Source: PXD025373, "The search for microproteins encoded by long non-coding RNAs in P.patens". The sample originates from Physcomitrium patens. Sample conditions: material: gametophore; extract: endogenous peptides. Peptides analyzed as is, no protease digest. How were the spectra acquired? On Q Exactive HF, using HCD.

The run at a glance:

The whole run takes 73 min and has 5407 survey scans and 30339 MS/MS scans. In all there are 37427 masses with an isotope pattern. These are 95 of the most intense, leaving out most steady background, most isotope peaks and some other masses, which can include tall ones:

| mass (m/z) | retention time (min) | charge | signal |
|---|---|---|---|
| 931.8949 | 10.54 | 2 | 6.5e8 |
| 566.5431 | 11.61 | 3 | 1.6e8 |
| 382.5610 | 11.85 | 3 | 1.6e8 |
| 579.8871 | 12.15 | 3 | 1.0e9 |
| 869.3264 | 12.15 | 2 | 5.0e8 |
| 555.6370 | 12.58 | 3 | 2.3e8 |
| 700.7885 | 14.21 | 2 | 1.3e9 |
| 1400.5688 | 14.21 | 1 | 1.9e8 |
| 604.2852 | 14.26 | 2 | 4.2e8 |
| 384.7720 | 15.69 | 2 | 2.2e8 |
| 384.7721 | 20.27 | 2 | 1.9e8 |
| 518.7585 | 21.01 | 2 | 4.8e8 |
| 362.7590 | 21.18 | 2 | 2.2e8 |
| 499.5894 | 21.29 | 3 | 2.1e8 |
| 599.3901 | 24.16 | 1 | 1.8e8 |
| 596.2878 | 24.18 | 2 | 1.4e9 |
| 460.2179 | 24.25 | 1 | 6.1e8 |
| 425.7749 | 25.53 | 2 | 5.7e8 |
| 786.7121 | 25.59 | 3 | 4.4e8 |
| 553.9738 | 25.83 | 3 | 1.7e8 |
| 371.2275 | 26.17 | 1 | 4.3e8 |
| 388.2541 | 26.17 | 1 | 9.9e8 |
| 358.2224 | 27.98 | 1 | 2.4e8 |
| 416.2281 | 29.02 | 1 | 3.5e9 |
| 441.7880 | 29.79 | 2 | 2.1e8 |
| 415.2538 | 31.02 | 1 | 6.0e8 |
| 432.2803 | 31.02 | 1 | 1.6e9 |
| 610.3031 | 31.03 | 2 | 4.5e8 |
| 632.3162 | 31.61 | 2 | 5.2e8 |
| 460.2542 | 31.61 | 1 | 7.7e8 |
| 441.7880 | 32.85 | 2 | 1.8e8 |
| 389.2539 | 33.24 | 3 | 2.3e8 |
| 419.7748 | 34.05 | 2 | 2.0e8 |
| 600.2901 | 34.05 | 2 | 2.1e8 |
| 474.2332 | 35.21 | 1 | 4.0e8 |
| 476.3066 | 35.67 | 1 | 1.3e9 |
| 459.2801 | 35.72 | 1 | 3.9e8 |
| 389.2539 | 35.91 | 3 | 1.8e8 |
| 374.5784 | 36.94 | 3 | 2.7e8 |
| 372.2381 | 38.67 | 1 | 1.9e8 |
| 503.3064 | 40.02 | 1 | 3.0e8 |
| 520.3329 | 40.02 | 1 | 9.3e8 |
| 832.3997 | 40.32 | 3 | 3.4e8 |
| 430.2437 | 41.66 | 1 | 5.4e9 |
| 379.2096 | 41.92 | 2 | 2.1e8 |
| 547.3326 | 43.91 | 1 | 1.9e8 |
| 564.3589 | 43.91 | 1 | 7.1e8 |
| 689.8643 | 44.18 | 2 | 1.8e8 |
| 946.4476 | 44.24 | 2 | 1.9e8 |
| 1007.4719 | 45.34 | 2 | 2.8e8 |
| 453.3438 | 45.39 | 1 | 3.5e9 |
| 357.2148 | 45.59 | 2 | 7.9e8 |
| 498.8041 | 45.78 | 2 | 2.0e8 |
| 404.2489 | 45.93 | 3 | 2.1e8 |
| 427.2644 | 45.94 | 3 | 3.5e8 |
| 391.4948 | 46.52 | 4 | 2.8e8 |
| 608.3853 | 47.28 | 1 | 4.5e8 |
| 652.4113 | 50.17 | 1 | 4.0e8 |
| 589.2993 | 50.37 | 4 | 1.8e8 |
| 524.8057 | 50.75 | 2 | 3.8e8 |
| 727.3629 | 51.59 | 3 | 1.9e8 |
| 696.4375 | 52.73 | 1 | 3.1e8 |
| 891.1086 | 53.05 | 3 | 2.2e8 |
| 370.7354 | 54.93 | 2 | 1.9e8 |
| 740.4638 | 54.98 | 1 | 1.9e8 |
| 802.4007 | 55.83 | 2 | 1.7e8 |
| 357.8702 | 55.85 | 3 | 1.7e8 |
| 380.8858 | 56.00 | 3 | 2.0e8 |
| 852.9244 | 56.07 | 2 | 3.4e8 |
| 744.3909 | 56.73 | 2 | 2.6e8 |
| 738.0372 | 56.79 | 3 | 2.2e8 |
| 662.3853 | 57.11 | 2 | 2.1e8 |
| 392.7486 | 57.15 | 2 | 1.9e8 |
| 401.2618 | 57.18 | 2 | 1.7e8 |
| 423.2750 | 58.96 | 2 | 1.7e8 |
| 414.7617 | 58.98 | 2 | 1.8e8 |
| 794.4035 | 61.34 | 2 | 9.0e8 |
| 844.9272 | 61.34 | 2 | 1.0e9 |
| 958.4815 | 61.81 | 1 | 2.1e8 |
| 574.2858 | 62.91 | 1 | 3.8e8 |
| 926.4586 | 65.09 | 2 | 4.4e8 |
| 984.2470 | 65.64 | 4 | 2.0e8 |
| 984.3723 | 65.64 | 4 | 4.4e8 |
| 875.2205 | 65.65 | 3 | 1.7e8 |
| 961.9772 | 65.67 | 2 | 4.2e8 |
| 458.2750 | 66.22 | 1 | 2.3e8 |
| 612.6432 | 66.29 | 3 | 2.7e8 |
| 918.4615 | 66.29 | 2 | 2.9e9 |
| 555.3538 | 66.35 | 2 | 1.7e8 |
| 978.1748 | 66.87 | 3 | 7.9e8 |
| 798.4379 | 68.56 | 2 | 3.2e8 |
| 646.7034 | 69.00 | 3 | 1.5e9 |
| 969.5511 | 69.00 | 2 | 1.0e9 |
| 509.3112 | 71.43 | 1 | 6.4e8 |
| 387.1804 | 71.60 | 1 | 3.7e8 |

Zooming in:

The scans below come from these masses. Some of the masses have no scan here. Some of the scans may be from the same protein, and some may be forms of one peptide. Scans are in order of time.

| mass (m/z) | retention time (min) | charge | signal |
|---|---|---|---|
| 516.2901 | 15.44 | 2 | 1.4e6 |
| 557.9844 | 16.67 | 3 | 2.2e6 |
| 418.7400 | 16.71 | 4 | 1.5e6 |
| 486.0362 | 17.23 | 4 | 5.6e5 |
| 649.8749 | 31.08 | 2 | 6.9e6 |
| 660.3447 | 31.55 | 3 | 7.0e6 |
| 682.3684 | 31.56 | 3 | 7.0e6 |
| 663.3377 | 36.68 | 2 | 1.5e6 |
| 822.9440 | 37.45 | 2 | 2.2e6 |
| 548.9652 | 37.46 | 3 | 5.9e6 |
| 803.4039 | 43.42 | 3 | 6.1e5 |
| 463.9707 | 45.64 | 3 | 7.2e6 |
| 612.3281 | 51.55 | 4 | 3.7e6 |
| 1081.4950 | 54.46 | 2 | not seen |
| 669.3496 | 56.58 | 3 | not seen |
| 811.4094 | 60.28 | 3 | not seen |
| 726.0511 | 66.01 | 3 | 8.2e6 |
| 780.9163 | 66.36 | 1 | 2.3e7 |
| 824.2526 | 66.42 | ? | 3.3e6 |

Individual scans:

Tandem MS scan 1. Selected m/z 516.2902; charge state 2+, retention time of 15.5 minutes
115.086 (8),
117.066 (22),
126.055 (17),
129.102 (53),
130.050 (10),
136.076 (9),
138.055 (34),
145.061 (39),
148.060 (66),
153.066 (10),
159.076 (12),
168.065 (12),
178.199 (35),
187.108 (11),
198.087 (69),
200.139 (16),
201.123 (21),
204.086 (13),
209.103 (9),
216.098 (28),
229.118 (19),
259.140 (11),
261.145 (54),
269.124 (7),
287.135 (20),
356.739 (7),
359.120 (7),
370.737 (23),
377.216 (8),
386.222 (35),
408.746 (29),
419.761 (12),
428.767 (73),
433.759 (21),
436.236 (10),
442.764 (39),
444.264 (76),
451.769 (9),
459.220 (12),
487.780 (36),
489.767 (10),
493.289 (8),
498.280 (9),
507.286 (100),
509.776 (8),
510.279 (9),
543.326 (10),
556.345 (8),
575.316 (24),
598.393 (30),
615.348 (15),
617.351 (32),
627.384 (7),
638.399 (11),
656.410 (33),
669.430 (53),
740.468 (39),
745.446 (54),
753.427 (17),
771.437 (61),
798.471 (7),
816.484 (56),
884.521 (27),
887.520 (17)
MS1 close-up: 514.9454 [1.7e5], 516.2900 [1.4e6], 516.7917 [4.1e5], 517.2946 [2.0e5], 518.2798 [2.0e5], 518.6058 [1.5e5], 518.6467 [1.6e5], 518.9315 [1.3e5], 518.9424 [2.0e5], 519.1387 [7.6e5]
Interpretation: GSAAKKIDLE
Conf.: 99%
Lower-ranked matches: none
Source protein: Glutaredoxin-dependent peroxiredoxin (LOC112289125, A9RW02)
Peak assignments: 117.066 a_2; 130.050 y_1-H2O; 145.061 b_2; 148.060 y_1; 159.076 SA internal; 198.087 b_3-H2O; 200.139 AK internal; 201.123 ID-CO internal; 216.098 b_3; 229.118 ID internal; 259.140 a_4; 261.145 y_2; 269.124 b_4-H2O; 287.135 b_4; 377.216 b_8-H2O^2; 386.222 b_8^2; 408.746 y_7^2; 433.759 b_9-H2O^2; 442.764 b_9^2; 444.264 y_8^2; 487.780 y_9^2; 507.286 prec-H2O^2; 543.326 b_6; 617.351 y_5; 638.399 b_7-H2O; 656.410 b_7; 745.446 y_6; 753.427 b_8-H2O; 771.437 b_8; 798.471 y_7-H2O; 816.484 y_7; 884.521 b_9; 887.520 y_8

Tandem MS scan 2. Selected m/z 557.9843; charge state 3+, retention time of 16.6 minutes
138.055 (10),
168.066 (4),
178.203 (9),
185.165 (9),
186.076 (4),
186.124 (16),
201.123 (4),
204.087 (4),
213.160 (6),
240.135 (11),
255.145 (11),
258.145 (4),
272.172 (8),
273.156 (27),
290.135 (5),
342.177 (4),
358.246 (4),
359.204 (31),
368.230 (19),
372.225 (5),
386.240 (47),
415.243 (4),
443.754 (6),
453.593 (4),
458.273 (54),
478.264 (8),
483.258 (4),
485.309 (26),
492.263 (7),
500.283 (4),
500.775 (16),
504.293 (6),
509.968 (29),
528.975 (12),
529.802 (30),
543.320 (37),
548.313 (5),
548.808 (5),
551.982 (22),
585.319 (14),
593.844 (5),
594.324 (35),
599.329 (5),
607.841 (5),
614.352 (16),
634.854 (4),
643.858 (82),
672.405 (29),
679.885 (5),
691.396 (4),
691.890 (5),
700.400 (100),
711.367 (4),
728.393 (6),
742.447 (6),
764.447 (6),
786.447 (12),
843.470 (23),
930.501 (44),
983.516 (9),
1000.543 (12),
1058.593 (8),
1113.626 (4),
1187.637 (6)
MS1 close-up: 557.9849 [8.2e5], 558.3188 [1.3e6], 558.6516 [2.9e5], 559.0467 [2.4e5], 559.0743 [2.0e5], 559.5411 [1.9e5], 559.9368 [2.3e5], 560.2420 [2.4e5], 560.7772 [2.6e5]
Interpretation: SGKLVEKSGNITVSPR
Conf.: 99%
Lower-ranked matches: none
Source protein: Photosystem I reaction center subunit III (LOC112274119, A0A2K1IR80)
Peak assignments: 185.165 LV-CO internal; 186.124 GK internal; 201.123 TV internal; 213.160 LV internal; 240.135 EK-H2O internal; 255.145 b_3-H2O; 258.145 EK internal; 272.172 y_2; 273.156 b_3; 342.177 y_3-NH3; 358.246 a_4; 359.204 y_3; 368.230 b_4-H2O; 386.240 b_4; 415.243 b_8^2; 443.754 b_9^2; 458.273 y_4; 485.309 b_5; 492.263 b_10-NH3^2; 500.775 b_10^2; 509.968 y_14^3; 528.975 y_15^3; 529.802 y_10^2; 548.313 b_11-H2O^2; 548.808 b_11-NH3^2; 551.982 prec-H2O^3; 585.319 y_11-H2O^2; 594.324 y_11^2; 599.329 b_12-NH3^2; 607.841 b_12^2; 614.352 b_6; 634.854 y_12-H2O^2; 643.858 y_12^2; 672.405 y_6; 691.396 y_13-H2O^2; 691.890 b_14-H2O^2; 700.400 y_13^2; 742.447 b_7; 764.447 y_14^2; 786.447 y_7; 843.470 y_8; 930.501 y_9; 983.516 b_10-NH3; 1000.543 b_10; 1058.593 y_10; 1113.626 b_11; 1187.637 y_11

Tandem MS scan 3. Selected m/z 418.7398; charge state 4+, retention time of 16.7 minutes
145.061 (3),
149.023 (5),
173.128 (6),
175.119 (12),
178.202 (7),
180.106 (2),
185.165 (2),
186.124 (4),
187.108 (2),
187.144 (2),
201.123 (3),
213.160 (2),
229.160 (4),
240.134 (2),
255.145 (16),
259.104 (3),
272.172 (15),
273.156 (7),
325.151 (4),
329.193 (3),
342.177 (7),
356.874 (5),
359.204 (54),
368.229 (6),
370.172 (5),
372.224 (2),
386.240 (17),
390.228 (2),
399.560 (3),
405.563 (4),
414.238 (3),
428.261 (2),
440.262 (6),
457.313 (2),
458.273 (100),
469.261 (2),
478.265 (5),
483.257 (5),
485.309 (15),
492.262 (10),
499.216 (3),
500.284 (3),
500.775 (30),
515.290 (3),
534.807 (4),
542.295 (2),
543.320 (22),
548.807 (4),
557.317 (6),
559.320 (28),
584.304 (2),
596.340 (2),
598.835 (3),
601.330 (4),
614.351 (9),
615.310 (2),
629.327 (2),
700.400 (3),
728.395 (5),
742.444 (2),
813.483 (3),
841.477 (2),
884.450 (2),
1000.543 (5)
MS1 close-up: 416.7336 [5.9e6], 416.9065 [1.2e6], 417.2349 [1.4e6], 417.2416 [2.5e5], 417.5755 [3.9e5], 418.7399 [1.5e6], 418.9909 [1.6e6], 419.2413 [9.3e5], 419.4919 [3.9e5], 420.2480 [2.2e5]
Same neutral mass as scan 2, at another charge and at about the same time. Recurring here: scan 2's b_6, b_7, b_10, b_10^2, y_2, y_3, y_4 and y_13^2.
Interpretation: SGKLVEKSGNITVSPR
Conf.: 99%
Lower-ranked matches: none
Source protein: Photosystem I reaction center subunit III (LOC112274119, A0A2K1IR80)
Peak assignments: 145.061 b_2; 173.128 TV-CO internal; 175.119 y_1; 180.106 y_3^2; 185.165 LV-CO internal; 186.124 GK internal; 187.108 VS internal; 201.123 TV internal; 213.160 LV internal; 255.145 b_3-H2O; 259.104 SGN internal; 272.172 y_2; 273.156 b_3; 342.177 y_3-NH3; 359.204 y_3; 368.229 b_4-H2O; 386.240 b_4; 405.563 b_12^3; 414.238 prec-H2O^4; 440.262 y_4-H2O; 457.313 a_5; 458.273 y_4; 485.309 b_5; 492.262 b_10-NH3^2; 500.775 b_10^2; 542.295 y_5-NH3; 548.807 b_11-NH3^2; 557.317 b_11^2; 559.320 y_5; 596.340 b_6-H2O; 598.835 b_12-H2O^2; 614.351 b_6; 700.400 y_13^2; 742.444 b_7; 1000.543 b_10

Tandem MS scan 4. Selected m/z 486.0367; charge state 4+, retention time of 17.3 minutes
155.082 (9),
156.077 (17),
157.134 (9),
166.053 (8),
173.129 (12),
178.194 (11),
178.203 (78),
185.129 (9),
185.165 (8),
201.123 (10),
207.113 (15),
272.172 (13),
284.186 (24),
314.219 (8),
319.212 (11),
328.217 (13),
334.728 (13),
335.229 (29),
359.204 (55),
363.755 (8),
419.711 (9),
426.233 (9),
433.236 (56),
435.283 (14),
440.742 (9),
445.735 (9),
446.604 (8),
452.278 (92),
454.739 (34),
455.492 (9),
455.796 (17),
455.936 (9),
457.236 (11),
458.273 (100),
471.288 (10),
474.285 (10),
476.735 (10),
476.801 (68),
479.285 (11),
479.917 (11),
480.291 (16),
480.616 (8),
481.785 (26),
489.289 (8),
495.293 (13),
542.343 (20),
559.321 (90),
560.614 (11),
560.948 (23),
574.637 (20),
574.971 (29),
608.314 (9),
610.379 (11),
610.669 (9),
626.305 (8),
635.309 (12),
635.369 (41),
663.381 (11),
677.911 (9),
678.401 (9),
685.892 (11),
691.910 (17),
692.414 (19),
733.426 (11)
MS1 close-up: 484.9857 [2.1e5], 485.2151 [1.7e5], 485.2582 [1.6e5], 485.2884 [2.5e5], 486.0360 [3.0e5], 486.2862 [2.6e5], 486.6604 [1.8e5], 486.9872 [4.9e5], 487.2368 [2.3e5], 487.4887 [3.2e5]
Compared with scan 2, this peptide measures about 269.19 Da heavier. Shared peaks include that scan's y_2, y_3 and y_4. Moved by the same mass, divided by the ion's charge: scan 2's b_3 to 542.343 (b_5 here), b_10^2 to 635.369 (b_12^2 here).
Interpretation: LRSGKLVEKSGNITVSPR
Conf.: 90%
Lower-ranked matches: none
Source protein: Photosystem I reaction center subunit III (LOC112274119, A0A2K1IR80)
Peak assignments: 272.172 y_2; 319.212 b_6-H2O^2; 328.217 b_6^2; 359.204 y_3; 458.273 y_4; 481.785 prec-NH3^4; 495.293 b_14^3; 542.343 b_5; 559.321 y_5; 635.369 b_12^2; 691.910 b_13^2; 692.414 b_13^2 iso1; 733.426 b_14-H2O^2

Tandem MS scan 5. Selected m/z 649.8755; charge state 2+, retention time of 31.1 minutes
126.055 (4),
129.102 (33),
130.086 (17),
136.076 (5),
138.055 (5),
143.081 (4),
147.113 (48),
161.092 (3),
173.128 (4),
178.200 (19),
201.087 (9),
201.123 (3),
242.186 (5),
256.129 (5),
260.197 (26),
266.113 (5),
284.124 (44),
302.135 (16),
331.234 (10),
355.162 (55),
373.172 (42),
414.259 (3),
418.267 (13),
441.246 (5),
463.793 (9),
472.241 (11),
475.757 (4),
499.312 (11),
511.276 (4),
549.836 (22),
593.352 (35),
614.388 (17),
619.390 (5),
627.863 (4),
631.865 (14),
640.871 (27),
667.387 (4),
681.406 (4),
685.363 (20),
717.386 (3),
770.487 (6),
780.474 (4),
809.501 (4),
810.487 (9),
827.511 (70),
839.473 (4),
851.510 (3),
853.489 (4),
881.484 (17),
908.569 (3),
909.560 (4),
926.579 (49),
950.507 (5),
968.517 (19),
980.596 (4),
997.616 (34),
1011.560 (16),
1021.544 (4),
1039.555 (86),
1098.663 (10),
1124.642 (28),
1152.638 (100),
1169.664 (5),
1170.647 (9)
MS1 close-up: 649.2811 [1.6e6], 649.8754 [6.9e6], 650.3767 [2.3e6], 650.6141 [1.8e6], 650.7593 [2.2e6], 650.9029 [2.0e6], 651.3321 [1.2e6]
Interpretation: (ac)-ASTAVGRPVSALK
Conf.: 99%
Lower-ranked matches: none
Source protein: PCI domain-containing protein (LOC112280302, A0A2K1KSV0)
Peak assignments: 129.102 y_1-H2O; 130.086 y_1-NH3; 147.113 y_1; 201.087 b_2; 242.186 y_2-H2O; 260.197 y_2; 284.124 b_3-H2O; 302.135 b_3; 331.234 y_3; 355.162 b_4-H2O; 373.172 b_4; 414.259 y_8^2; 418.267 y_4; 441.246 b_9^2; 463.793 y_9^2; 472.241 b_5; 475.757 b_10-H2O^2; 499.312 y_10^2; 511.276 b_11-H2O^2; 549.836 y_11^2; 593.352 y_12^2; 614.388 y_6; 640.871 prec-H2O^2; 685.363 b_7; 770.487 y_7; 809.501 y_8-H2O; 810.487 y_8-NH3; 827.511 y_8; 853.489 a_9; 881.484 b_9; 908.569 y_9-H2O; 909.560 y_9-NH3; 926.579 y_9; 950.507 b_10-H2O; 968.517 b_10; 980.596 y_10-NH3; 997.616 y_10; 1011.560 a_11; 1021.544 b_11-H2O; 1039.555 b_11; 1098.663 y_11; 1124.642 a_12; 1152.638 b_12

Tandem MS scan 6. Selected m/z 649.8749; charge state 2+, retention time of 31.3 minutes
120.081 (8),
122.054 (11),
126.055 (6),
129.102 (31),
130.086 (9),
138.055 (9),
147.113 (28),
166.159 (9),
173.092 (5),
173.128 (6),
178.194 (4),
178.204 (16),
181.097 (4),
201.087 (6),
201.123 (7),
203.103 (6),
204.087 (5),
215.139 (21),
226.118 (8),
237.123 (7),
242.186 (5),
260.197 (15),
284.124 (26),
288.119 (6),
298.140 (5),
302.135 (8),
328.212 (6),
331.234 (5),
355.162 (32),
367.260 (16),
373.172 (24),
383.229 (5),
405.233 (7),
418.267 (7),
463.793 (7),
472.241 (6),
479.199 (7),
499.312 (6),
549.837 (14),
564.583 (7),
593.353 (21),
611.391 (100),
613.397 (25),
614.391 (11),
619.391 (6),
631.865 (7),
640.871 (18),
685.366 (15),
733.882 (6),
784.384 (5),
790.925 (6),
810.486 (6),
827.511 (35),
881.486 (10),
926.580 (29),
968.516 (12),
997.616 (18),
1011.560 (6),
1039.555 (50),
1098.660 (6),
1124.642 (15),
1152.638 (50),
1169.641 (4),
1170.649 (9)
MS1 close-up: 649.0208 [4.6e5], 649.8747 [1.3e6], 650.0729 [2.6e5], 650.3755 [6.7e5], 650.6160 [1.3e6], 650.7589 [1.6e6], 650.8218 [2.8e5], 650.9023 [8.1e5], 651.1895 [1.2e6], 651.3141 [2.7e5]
Same precursor as scan 5 and at about the same time. Shared peaks include scan 5's y_8, y_9, y_9^2, y_10, y_10^2, y_11, y_11^2 and y_12^2.
Interpretation: (ac)-ASTAVGRPVSALK
Conf.: 99%
Lower-ranked matches: none
Source protein: PCI domain-containing protein (LOC112280302, A0A2K1KSV0)
Peak assignments: 129.102 y_1-H2O; 130.086 y_1-NH3; 147.113 y_1; 173.092 a_2; 201.087 b_2; 242.186 y_2-H2O; 260.197 y_2; 284.124 b_3-H2O; 302.135 b_3; 331.234 y_3; 355.162 b_4-H2O; 373.172 b_4; 418.267 y_4; 463.793 y_9^2; 472.241 b_5; 499.312 y_10^2; 549.837 y_11^2; 593.353 y_12^2; 614.391 y_6; 640.871 prec-H2O^2; 685.366 b_7; 810.486 y_8-NH3; 827.511 y_8; 881.486 b_9; 926.580 y_9; 968.516 b_10; 997.616 y_10; 1011.560 a_11; 1039.555 b_11; 1098.660 y_11; 1124.642 a_12; 1152.638 b_12

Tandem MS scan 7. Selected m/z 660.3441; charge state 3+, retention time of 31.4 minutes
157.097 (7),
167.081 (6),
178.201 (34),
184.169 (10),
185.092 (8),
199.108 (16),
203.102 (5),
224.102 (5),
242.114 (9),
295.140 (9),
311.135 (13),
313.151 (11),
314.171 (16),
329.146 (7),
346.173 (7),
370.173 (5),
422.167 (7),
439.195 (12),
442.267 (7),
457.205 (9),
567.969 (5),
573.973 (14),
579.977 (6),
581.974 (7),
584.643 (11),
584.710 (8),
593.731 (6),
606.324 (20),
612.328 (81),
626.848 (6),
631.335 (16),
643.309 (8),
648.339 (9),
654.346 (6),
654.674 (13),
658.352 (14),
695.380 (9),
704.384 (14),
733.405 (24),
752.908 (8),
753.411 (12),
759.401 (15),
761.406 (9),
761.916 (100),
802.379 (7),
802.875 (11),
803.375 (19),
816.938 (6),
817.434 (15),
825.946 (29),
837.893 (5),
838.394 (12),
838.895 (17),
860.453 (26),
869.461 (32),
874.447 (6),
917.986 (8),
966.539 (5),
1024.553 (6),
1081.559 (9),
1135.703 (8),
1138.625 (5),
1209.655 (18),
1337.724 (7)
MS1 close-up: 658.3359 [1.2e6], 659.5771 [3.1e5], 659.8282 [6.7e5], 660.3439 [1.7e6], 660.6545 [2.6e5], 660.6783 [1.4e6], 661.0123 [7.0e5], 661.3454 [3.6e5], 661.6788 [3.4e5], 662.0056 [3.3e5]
Interpretation: SGPSQGGGVLDRPTIDKPTP
Conf.: 90%
Lower-ranked matches: none
Source protein: Adaptor protein ClpS core domain-containing protein (LOC112287334, A0A7I4A1C9)
Peak assignments: 157.097 GV internal; 167.081 PS-H2O internal; 185.092 PS internal; 199.108 y_2-H2O; 224.102 b_3-H2O; 242.114 b_3; 295.140 PSQ-H2O internal; 311.135 b_4-H2O; 313.151 PSQ internal; 314.171 y_3; 329.146 b_4; 370.173 GPSQ internal; 439.195 b_5-H2O; 442.267 y_4; 457.205 b_5; 579.977 y_17^3; 612.328 y_18^3; 626.848 y_11^2; 631.335 y_19^3; 654.346 prec-H2O^3; 654.674 prec-NH3^3; 733.405 y_14^2; 752.908 y_15-H2O^2; 753.411 y_7-H2O; 761.916 y_15^2; 816.938 y_16-H2O^2; 817.434 y_16-NH3^2; 825.946 y_16^2; 860.453 y_17-H2O^2; 869.461 y_17^2; 917.986 y_18^2

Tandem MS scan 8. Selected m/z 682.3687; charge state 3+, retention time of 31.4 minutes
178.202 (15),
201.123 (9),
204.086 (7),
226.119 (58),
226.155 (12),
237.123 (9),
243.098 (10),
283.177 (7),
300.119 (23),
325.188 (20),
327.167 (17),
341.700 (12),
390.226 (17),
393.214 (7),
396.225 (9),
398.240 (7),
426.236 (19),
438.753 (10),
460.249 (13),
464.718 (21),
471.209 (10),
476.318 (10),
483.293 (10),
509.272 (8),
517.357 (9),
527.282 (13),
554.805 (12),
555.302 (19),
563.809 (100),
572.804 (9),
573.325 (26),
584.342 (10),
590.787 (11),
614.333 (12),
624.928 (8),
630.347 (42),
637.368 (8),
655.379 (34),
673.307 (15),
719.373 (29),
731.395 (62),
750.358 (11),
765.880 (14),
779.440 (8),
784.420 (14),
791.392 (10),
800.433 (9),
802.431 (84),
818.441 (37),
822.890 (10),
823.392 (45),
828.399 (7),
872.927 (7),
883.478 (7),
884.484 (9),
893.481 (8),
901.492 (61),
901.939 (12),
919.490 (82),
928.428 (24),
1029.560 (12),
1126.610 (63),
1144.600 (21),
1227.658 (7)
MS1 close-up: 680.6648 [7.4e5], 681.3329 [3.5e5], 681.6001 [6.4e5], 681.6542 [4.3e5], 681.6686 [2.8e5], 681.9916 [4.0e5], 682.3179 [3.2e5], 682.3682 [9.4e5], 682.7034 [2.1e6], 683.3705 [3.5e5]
Interpretation: YTKPASAVTPQVATGPKSLE
Conf.: 99%
Lower-ranked matches: none
Source protein: Ferredoxin--NADP reductase, chloroplastic (LOC112272760, A0A2K1IXW5)
Peak assignments: 201.123 VT internal; 226.119 PQ internal; 226.155 KP internal; 237.123 a_2; 283.177 GPK internal; 325.188 PQV internal; 327.167 TPQ internal; 393.214 b_3; 396.225 PQVA internal; 398.240 TKPA internal; 426.236 VTPQ internal; 460.249 b_9^2; 527.282 PASAVT internal; 554.805 y_11-H2O^2; 563.809 y_11^2; 572.804 b_11^2; 573.325 y_5; 614.333 y_12^2; 630.347 y_6; 719.373 b_7; 731.395 y_7; 784.420 y_8-H2O; 800.433 b_8-H2O; 802.431 y_8; 818.441 b_8; 901.492 y_9; 919.490 b_9; 1029.560 y_10; 1126.610 y_11; 1144.600 b_11; 1227.658 y_12

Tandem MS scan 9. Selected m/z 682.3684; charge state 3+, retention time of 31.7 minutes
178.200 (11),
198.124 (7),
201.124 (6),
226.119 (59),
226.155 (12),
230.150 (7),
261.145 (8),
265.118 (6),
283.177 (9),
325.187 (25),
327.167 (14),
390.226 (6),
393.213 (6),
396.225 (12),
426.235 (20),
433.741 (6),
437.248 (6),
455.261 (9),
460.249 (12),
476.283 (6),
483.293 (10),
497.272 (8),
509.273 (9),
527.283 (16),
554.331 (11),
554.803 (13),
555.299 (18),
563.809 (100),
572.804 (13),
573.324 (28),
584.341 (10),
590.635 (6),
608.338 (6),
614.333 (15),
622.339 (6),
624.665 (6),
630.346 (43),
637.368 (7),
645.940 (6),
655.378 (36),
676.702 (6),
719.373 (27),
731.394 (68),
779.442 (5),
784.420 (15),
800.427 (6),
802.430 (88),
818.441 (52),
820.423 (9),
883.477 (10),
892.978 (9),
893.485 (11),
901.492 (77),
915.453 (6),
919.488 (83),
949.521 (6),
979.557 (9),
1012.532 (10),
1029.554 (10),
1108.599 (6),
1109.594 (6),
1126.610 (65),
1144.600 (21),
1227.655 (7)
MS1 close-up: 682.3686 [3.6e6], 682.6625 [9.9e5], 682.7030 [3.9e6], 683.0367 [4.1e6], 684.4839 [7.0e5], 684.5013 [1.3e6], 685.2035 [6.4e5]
The same precursor as scan 8 and at about the same time. Shared peaks include that scan's y_7, y_8, y_9, y_10, y_11, y_11^2, y_12 and y_12^2.
Interpretation: YTKPASAVTPQVATGPKSLE
Conf.: 99%
Lower-ranked matches: none
Source protein: Ferredoxin--NADP reductase, chloroplastic (LOC112272760, A0A2K1IXW5)
Peak assignments: 198.124 PQ-CO internal; 201.124 VT internal; 226.119 PQ internal; 226.155 KP internal; 230.150 TK internal; 261.145 y_2; 265.118 b_2; 283.177 GPK internal; 325.187 PQV internal; 327.167 TPQ internal; 393.213 b_3; 396.225 PQVA internal; 426.235 VTPQ internal; 460.249 b_9^2; 497.272 PQVAT internal; 527.283 PASAVT internal; 554.803 y_11-H2O^2; 555.299 y_11-NH3^2; 563.809 y_11^2; 572.804 b_11^2; 573.324 y_5; 614.333 y_12^2; 622.339 b_12^2; 630.346 y_6; 719.373 b_7; 731.394 y_7; 784.420 y_8-H2O; 800.427 b_8-H2O; 802.430 y_8; 818.441 b_8; 892.978 b_18^2; 893.485 b_18^2 iso1; 901.492 y_9; 919.488 b_9; 949.521 b_19^2; 1012.532 y_10-NH3; 1029.554 y_10; 1108.599 y_11-H2O; 1109.594 y_11-NH3; 1126.610 y_11; 1144.600 b_11; 1227.655 y_12

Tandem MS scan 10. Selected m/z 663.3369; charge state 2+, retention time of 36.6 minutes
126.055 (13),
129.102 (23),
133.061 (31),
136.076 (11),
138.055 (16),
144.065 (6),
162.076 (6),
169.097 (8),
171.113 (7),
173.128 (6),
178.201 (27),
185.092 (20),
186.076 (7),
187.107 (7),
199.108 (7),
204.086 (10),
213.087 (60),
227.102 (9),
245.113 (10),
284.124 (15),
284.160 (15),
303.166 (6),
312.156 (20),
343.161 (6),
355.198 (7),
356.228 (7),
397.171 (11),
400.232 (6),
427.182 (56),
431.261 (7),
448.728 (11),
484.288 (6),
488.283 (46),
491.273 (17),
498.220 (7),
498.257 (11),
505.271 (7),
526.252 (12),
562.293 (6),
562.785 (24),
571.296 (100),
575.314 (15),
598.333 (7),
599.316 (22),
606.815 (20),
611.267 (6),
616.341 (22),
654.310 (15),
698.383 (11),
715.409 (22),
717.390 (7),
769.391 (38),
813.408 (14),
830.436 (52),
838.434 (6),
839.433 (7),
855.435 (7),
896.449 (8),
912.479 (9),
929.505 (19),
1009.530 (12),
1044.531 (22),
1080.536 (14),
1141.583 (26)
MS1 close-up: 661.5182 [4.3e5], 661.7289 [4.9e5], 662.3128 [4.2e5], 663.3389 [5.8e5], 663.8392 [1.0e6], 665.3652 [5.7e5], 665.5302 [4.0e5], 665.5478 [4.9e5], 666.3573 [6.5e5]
Interpretation: (ac)-AAPDVDVQGKGLN
Conf.: 99%
Lower-ranked matches: none
Source protein: Uncharacterized protein (PHYPA_000030, A9TPX5)
Peak assignments: 133.061 y_1; 169.097 AP internal; 171.113 GL internal; 185.092 b_2; 213.087 PD internal; 284.124 APD internal; 303.166 y_3; 312.156 PDV internal; 343.161 DVQ internal; 356.228 GKGL internal; 397.171 b_4; 427.182 PDVD internal; 431.261 y_4; 488.283 y_5; 526.252 PDVDV internal; 562.293 y_11-H2O^2; 562.785 y_11-NH3^2; 571.296 y_11^2; 599.316 y_6-NH3; 606.815 y_12^2; 611.267 b_6; 616.341 y_6; 654.310 PDVDVQ internal; 698.383 y_7-NH3; 715.409 y_7; 813.408 y_8-NH3; 830.436 y_8; 912.479 y_9-NH3; 929.505 y_9; 1044.531 y_10; 1080.536 b_11; 1141.583 y_11

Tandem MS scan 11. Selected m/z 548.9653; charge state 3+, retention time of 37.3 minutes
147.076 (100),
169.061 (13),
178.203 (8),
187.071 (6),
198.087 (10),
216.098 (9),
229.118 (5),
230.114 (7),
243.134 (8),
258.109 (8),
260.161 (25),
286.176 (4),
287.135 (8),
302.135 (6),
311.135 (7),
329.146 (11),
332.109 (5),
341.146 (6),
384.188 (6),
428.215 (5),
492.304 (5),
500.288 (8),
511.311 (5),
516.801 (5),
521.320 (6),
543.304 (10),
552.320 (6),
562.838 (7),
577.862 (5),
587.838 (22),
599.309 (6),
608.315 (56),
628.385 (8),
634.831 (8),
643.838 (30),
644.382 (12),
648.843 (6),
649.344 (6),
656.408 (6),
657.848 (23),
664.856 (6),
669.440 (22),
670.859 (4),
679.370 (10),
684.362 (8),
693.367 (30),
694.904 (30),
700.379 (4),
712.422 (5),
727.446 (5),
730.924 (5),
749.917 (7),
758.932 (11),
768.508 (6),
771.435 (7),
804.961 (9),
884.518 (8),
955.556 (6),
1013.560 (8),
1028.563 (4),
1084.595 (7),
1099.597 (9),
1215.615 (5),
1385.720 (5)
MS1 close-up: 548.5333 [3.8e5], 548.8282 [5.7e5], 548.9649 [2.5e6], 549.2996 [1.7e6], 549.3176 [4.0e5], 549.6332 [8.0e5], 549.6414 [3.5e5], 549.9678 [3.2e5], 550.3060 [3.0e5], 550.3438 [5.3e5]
Against scan 1, this peptide measures about 613.31 Da heavier. The peaks in common include that scan's b_3, b_4, b_7, b_8 and b_9.
Interpretation: GSAAKKIDLESDVALQ
Conf.: 99%
Lower-ranked matches: none
Source protein: Glutaredoxin-dependent peroxiredoxin (LOC112289125, A9RW02)
Peak assignments: 147.076 y_1; 198.087 b_3-H2O; 216.098 b_3; 229.118 ID internal; 230.114 SAA internal; 243.134 y_2-NH3; 260.161 y_2; 287.135 b_4; 302.135 SDV internal; 332.109 ESD internal; 599.309 b_12-H2O^2; 608.315 b_12^2; 648.843 b_13-H2O^2; 649.344 b_13-H2O^2 iso1; 656.408 b_7; 657.848 b_13^2; 684.362 b_14-H2O^2; 693.367 b_14^2; 771.435 b_8; 884.518 b_9; 1013.560 b_10; 1215.615 b_12; 1385.720 b_14

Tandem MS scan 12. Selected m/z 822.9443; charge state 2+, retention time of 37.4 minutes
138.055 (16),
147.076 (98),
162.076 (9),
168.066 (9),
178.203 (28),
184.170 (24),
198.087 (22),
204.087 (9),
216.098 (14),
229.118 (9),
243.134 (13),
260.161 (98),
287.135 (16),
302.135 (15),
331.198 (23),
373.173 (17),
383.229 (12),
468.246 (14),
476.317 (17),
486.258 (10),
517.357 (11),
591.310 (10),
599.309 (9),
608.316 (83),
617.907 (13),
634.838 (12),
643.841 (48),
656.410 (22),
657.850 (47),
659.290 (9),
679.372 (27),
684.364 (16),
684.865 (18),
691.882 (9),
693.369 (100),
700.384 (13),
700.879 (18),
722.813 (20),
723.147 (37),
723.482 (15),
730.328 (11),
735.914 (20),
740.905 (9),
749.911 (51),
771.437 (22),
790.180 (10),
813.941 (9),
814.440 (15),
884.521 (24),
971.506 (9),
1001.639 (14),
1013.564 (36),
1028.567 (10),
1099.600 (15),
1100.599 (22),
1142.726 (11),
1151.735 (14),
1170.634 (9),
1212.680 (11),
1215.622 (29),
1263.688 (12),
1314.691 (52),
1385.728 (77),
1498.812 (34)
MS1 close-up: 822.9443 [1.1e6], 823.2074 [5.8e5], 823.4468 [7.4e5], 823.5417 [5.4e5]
The same neutral mass as scan 11, at another charge and at about the same time. The peaks in common include scan 11's b_10, b_12, b_12^2, b_13^2, b_14, b_14^2, y_1 and y_2.
Interpretation: GSAAKKIDLESDVALQ
Conf.: 99%
Lower-ranked matches: none
Source protein: Glutaredoxin-dependent peroxiredoxin (LOC112289125, A9RW02)
Peak assignments: 147.076 y_1; 198.087 b_3-H2O; 216.098 b_3; 229.118 ID internal; 243.134 y_2-NH3; 260.161 y_2; 287.135 b_4; 302.135 SDV internal; 331.198 y_3; 373.173 SDVA internal; 599.309 b_12-H2O^2; 608.316 b_12^2; 656.410 b_7; 657.850 b_13^2; 684.364 b_14-H2O^2; 684.865 b_14-H2O^2 iso1; 693.369 b_14^2; 740.905 b_15-H2O^2; 749.911 b_15^2; 771.437 b_8; 813.941 prec-H2O^2; 814.440 prec-H2O^2 iso1; 884.521 b_9; 1013.564 b_10; 1100.599 b_11; 1215.622 b_12; 1314.691 b_13; 1385.728 b_14; 1498.812 b_15

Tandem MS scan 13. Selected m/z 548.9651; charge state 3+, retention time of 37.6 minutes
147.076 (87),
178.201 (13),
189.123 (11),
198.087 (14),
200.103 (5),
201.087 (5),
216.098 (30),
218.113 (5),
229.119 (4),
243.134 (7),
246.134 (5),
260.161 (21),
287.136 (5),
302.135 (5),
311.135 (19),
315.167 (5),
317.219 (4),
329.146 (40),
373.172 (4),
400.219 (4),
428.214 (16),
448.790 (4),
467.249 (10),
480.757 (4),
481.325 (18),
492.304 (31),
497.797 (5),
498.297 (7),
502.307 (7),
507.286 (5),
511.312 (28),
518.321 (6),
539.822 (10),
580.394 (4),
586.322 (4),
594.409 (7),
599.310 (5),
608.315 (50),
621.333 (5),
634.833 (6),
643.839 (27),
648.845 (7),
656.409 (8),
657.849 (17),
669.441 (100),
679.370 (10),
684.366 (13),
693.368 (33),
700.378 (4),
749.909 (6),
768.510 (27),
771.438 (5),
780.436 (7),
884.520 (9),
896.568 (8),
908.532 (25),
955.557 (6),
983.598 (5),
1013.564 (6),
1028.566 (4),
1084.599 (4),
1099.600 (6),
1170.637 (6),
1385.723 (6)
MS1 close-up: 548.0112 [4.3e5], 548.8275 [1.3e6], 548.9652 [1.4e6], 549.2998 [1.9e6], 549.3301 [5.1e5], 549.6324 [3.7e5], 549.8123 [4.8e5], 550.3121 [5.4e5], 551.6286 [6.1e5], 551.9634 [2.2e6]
Same neutral mass as scan 12, in a different charge state and at about the same time. The peaks in common include scan 12's b_10, b_12^2, b_13^2, b_14, b_14^2, b_15^2, y_1 and y_2.
Interpretation: GSAAKKIDLESDVALQ
Conf.: 99%
Lower-ranked matches: none
Source protein: Glutaredoxin-dependent peroxiredoxin (LOC112289125, A9RW02)
Peak assignments: 147.076 y_1; 198.087 b_3-H2O; 216.098 b_3; 243.134 y_2-NH3; 260.161 y_2; 287.136 b_4; 302.135 SDV internal; 373.172 SDVA internal; 507.286 b_10^2; 599.310 b_12-H2O^2; 608.315 b_12^2; 648.845 b_13-H2O^2; 656.409 b_7; 657.849 b_13^2; 684.366 b_14-H2O^2; 693.368 b_14^2; 749.909 b_15^2; 771.438 b_8; 884.520 b_9; 1013.564 b_10; 1385.723 b_14

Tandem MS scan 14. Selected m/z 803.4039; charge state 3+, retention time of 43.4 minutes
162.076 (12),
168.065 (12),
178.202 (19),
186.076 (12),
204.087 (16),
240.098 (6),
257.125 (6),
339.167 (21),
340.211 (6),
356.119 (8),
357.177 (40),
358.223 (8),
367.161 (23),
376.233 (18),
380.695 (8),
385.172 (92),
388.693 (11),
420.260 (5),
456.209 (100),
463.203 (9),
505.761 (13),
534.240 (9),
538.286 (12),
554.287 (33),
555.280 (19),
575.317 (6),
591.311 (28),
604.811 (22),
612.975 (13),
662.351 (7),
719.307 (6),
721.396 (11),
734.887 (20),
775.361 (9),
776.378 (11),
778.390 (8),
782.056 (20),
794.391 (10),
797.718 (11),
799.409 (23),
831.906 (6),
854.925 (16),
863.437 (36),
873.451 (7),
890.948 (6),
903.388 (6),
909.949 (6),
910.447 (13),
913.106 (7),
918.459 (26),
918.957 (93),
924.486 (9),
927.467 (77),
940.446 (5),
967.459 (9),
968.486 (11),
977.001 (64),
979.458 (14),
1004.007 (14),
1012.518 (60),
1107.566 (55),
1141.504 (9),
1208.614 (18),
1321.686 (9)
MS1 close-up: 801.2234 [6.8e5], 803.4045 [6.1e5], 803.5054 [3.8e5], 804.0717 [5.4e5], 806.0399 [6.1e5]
Interpretation: (pyro)-QSSVAVQQEFLTPHNNARKDVG
Conf.: 99%
Lower-ranked matches: none
Source protein: SCP domain-containing protein (LOC112277264, A0A2K1ID82)
Peak assignments: 257.125 QQ internal; 357.177 a_4; 367.161 b_4-H2O; 385.172 b_4; 456.209 b_5; 463.203 PHNN internal; 505.761 y_9^2; 534.240 PHNNA internal; 554.287 y_10^2; 555.280 b_6; 604.811 y_11^2; 734.887 y_13^2; 799.409 y_14^2; 854.925 y_15-NH3^2; 863.437 y_15^2; 873.451 y_8; 918.459 y_16-H2O^2; 918.957 y_16-NH3^2; 927.467 y_16^2; 940.446 b_9; 968.486 y_17-NH3^2; 977.001 y_17^2; 1004.007 y_18-NH3^2; 1012.518 y_18^2; 1107.566 y_10; 1208.614 y_11

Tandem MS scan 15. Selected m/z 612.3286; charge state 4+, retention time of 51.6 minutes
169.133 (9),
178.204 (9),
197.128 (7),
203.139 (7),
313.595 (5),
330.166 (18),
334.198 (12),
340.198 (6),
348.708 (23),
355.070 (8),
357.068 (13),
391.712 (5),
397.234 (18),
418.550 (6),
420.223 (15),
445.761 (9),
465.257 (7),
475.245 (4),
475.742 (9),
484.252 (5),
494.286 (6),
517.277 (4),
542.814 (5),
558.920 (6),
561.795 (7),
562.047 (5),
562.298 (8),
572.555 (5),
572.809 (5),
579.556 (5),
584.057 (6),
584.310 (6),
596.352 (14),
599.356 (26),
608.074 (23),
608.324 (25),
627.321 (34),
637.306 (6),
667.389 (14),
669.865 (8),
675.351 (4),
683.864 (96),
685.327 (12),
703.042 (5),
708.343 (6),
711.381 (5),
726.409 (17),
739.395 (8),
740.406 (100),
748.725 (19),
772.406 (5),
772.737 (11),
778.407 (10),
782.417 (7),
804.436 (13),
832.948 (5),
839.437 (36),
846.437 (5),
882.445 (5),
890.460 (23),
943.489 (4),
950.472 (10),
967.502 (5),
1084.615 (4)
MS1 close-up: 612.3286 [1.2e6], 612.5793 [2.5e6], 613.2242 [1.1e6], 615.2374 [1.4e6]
Interpretation: GARDVADQIRNGLLQGDAGKAHAI
Conf.: 90%
Lower-ranked matches: none
Source protein: Band 7 domain-containing protein (LOC112282597, A9RQZ3)
Peak assignments: 203.139 y_2; 334.198 y_7^2; 340.198 y_3; 391.712 y_8^2; 418.550 b_12^3; 420.223 y_9^2; 475.245 y_10-H2O^2; 475.742 y_10-NH3^2; 484.252 y_10^2; 596.352 y_6; 608.074 prec-NH3^4; 608.324 prec-NH3^4 iso1; 627.321 b_12^2; 667.389 y_7; 675.351 b_13-NH3^2; 683.864 b_13^2; 685.327 b_7; 703.042 b_21^3; 740.406 b_14^2; 748.725 b_22^3; 772.406 b_23^3; 772.737 b_23^3 iso1; 782.417 y_8; 804.436 b_15^2; 832.948 b_16^2; 839.437 y_9; 890.460 b_17^2; 950.472 y_10-NH3; 967.502 y_10
Further peaks fit a co-eluting peptide: PPPPPLPPPPPPPPQPVD (3+), giving 330.166 y_3; 599.356 b_6; 846.437 y_8; 943.489 y_9; 1084.615 b_11

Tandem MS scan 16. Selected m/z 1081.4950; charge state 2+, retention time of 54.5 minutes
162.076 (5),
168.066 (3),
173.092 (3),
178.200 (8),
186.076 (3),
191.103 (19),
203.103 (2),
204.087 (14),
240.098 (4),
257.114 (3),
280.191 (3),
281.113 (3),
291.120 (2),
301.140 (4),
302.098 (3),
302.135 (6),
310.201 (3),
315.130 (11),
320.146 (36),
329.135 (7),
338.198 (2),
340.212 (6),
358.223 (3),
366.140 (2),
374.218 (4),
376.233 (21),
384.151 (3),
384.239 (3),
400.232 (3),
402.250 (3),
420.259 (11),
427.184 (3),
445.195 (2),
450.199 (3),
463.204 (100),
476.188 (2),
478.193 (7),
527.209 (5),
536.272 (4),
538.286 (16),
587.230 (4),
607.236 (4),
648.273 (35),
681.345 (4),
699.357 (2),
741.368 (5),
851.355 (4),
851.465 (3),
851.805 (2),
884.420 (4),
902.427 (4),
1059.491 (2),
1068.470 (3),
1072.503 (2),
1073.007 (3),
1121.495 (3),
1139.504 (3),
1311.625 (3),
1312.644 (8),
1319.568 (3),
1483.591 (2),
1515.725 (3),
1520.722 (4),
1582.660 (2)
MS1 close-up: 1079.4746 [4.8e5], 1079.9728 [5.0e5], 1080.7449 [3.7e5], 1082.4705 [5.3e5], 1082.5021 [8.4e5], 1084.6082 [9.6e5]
Interpretation: no peptide assigned

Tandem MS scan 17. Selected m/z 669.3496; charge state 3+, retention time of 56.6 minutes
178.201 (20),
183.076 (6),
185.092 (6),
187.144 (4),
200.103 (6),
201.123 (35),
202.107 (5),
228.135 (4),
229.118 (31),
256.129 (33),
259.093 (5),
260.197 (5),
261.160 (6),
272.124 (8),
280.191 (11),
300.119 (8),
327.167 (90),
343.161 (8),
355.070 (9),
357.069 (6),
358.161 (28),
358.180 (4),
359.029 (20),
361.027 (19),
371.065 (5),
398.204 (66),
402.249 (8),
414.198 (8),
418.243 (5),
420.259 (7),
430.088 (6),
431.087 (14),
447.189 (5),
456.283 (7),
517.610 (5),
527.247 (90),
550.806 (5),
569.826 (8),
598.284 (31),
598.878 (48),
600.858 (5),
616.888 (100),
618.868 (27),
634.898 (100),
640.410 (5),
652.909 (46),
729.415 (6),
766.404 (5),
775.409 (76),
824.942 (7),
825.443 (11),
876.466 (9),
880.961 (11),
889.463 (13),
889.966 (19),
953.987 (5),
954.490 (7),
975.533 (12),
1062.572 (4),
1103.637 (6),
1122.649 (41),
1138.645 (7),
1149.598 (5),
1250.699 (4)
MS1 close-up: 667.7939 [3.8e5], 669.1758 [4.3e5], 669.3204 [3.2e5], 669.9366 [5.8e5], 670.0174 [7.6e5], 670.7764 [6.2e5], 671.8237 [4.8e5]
Interpretation: VEEVPSDFKVSDAETLLK
Conf.: 99%
Lower-ranked matches: none
Source protein: Glutaredoxin-dependent peroxiredoxin (LOC112289125, A9RW02)
Peak assignments: 187.144 y_3^2; 201.123 a_2; 229.118 b_2; 260.197 y_2; 300.119 PSD internal; 358.161 b_3; 447.189 PSDF internal; 766.404 y_14-H2O^2; 775.409 y_14^2; 824.942 y_15^2; 825.443 y_15^2 iso1; 876.466 y_8; 889.463 y_16^2; 889.966 y_16^2 iso1; 953.987 y_17^2; 954.490 y_17^2 iso1; 975.533 y_9; 1103.637 y_10; 1250.699 y_11

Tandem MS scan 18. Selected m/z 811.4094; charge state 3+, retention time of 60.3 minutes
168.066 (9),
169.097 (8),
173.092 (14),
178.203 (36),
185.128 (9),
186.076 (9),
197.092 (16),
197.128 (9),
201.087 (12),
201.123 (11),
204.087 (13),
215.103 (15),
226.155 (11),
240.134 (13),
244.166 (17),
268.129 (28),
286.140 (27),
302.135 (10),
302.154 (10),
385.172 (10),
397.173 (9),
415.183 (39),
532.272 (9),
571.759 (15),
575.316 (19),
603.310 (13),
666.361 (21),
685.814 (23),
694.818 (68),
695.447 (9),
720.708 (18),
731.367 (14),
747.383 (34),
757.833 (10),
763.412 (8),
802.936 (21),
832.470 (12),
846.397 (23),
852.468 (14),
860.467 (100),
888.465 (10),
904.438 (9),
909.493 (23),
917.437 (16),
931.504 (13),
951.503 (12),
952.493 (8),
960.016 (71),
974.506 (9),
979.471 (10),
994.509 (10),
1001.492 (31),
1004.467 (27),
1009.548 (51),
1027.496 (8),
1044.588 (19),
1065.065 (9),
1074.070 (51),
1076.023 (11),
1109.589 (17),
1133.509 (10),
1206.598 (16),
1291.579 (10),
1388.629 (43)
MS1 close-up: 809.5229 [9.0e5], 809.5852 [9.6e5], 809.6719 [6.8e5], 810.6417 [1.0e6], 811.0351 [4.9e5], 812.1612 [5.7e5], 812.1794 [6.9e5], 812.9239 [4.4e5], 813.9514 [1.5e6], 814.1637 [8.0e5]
Interpretation: LAPPPPPFGGLPGTESADQARELD
Conf.: 99%
Lower-ranked matches: none
Source protein: Uncharacterized protein (LOC112290888, A9T876)
Peak assignments: 185.128 b_2; 385.172 PGTE internal; 532.272 y_4; 603.310 y_5; 685.814 y_13-H2O^2; 694.818 y_13^2; 731.367 y_6; 846.397 y_7; 917.437 y_8; 931.504 b_10; 1004.467 y_9; 1027.496 y_20^2; 1044.588 b_11; 1076.023 y_21^2; 1133.509 y_10; 1291.579 y_12; 1388.629 y_13

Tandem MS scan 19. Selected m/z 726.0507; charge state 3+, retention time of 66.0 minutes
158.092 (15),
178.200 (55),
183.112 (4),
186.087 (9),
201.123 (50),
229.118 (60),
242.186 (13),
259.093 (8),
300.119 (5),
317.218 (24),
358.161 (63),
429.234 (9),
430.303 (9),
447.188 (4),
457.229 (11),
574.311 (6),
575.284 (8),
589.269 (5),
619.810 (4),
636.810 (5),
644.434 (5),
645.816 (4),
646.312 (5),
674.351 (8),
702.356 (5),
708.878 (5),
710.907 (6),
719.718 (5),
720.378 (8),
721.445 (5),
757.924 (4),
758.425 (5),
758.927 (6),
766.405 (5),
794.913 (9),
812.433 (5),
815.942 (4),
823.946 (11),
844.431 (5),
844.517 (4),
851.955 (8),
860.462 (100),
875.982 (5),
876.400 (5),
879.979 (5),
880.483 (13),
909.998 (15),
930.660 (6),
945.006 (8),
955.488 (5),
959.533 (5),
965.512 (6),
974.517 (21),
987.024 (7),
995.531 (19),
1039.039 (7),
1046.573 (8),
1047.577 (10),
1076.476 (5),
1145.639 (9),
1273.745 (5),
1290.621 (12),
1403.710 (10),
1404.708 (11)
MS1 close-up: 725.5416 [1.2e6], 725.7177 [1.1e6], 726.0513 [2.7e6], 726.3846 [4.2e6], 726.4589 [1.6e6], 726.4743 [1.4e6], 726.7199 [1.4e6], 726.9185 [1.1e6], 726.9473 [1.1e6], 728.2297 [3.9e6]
Compared with scan 17, the neutral mass is about 170.10 Da heavier. Shared peaks include scan 17's b_2 and b_3. Moved by the same mass, divided by the ion's charge: that scan's y_2 to 430.303 (y_4 here), y_8 to 1046.573 (y_10 here), y_9 to 1145.639 (y_11 here), y_10 to 1273.745 (y_12 here), y_14^2 to 860.462 (y_16^2 here).
Interpretation: VEEVPSDFKVSDAETLLKGL
Conf.: 99%
Lower-ranked matches: none
Source protein: Glutaredoxin-dependent peroxiredoxin (LOC112289125, A9RW02)
Peak assignments: 201.123 a_2; 229.118 b_2; 242.186 LK internal; 259.093 EE internal; 300.119 PSD internal; 317.218 y_3; 358.161 b_3; 429.234 a_4; 430.303 y_4; 447.188 PSDF internal; 457.229 b_4; 575.284 PSDFK internal; 644.434 y_6; 674.351 PSDFKV internal; 710.907 y_13^2; 720.378 prec-NH3^3; 844.517 y_8; 851.955 y_16-NH3^2; 860.462 y_16^2; 909.998 y_17^2; 959.533 y_9; 965.512 y_18-H2O^2; 974.517 y_18^2; 1039.039 y_19^2; 1046.573 y_10; 1047.577 y_10 iso1; 1145.639 y_11; 1273.745 y_12

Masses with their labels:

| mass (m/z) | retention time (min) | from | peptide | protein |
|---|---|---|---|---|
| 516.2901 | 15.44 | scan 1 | GSAAKKIDLE | Glutaredoxin-dependent peroxiredoxin (A9RW02) |
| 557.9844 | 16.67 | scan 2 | SGKLVEKSGNITVSPR | Photosystem I reaction center subunit III (A0A2K1IR80) |
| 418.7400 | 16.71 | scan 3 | SGKLVEKSGNITVSPR | Photosystem I reaction center subunit III (A0A2K1IR80) |
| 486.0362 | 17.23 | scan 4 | LRSGKLVEKSGNITVSPR | Photosystem I reaction center subunit III (A0A2K1IR80) |
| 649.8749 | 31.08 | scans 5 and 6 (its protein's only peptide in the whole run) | (ac)-ASTAVGRPVSALK | PCI domain-containing protein (A0A2K1KSV0) (rests on one peptide) |
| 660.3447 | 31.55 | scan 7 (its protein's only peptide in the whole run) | SGPSQGGGVLDRPTIDKPTP | Adaptor protein ClpS core domain-containing protein (A0A7I4A1C9) (rests on one peptide) |
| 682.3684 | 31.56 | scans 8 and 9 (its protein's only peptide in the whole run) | YTKPASAVTPQVATGPKSLE | Ferredoxin--NADP reductase, chloroplastic (A0A2K1IXW5) (rests on one peptide) |
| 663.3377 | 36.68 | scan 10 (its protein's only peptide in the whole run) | (ac)-AAPDVDVQGKGLN | Uncharacterized protein (A9TPX5) (rests on one peptide) |
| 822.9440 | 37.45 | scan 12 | GSAAKKIDLESDVALQ | Glutaredoxin-dependent peroxiredoxin (A9RW02) |
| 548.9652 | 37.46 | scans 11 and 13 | GSAAKKIDLESDVALQ | Glutaredoxin-dependent peroxiredoxin (A9RW02) |
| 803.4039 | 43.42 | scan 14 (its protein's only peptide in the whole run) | (pyro)-QSSVAVQQEFLTPHNNARKDVG | SCP domain-containing protein (A0A2K1ID82) (rests on one peptide) |
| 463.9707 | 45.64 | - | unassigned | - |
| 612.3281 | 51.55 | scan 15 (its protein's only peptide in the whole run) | GARDVADQIRNGLLQGDAGKAHAI | Band 7 domain-containing protein (A9RQZ3) (rests on one peptide) |
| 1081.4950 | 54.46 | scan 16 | unassigned | - |
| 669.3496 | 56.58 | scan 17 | VEEVPSDFKVSDAETLLK | Glutaredoxin-dependent peroxiredoxin (A9RW02) |
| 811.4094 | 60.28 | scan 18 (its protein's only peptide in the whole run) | LAPPPPPFGGLPGTESADQARELD | Uncharacterized protein (A9T876) (rests on one peptide) |
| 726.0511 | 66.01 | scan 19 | VEEVPSDFKVSDAETLLKGL | Glutaredoxin-dependent peroxiredoxin (A9RW02) |
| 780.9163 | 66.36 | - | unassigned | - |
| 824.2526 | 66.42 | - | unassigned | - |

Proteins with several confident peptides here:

- Scans 1, 11, 12, 13, 17 and 19: 4 peptides of Glutaredoxin-dependent peroxiredoxin (LOC112289125, A9RW02). These scans cover residues 31-46 and 179-198 of its 198 residues.
- Scans 2, 3 and 4: 2 peptides of Photosystem I reaction center subunit III (LOC112274119, A0A2K1IR80). These scans cover residues 229-246 of its 246 residues.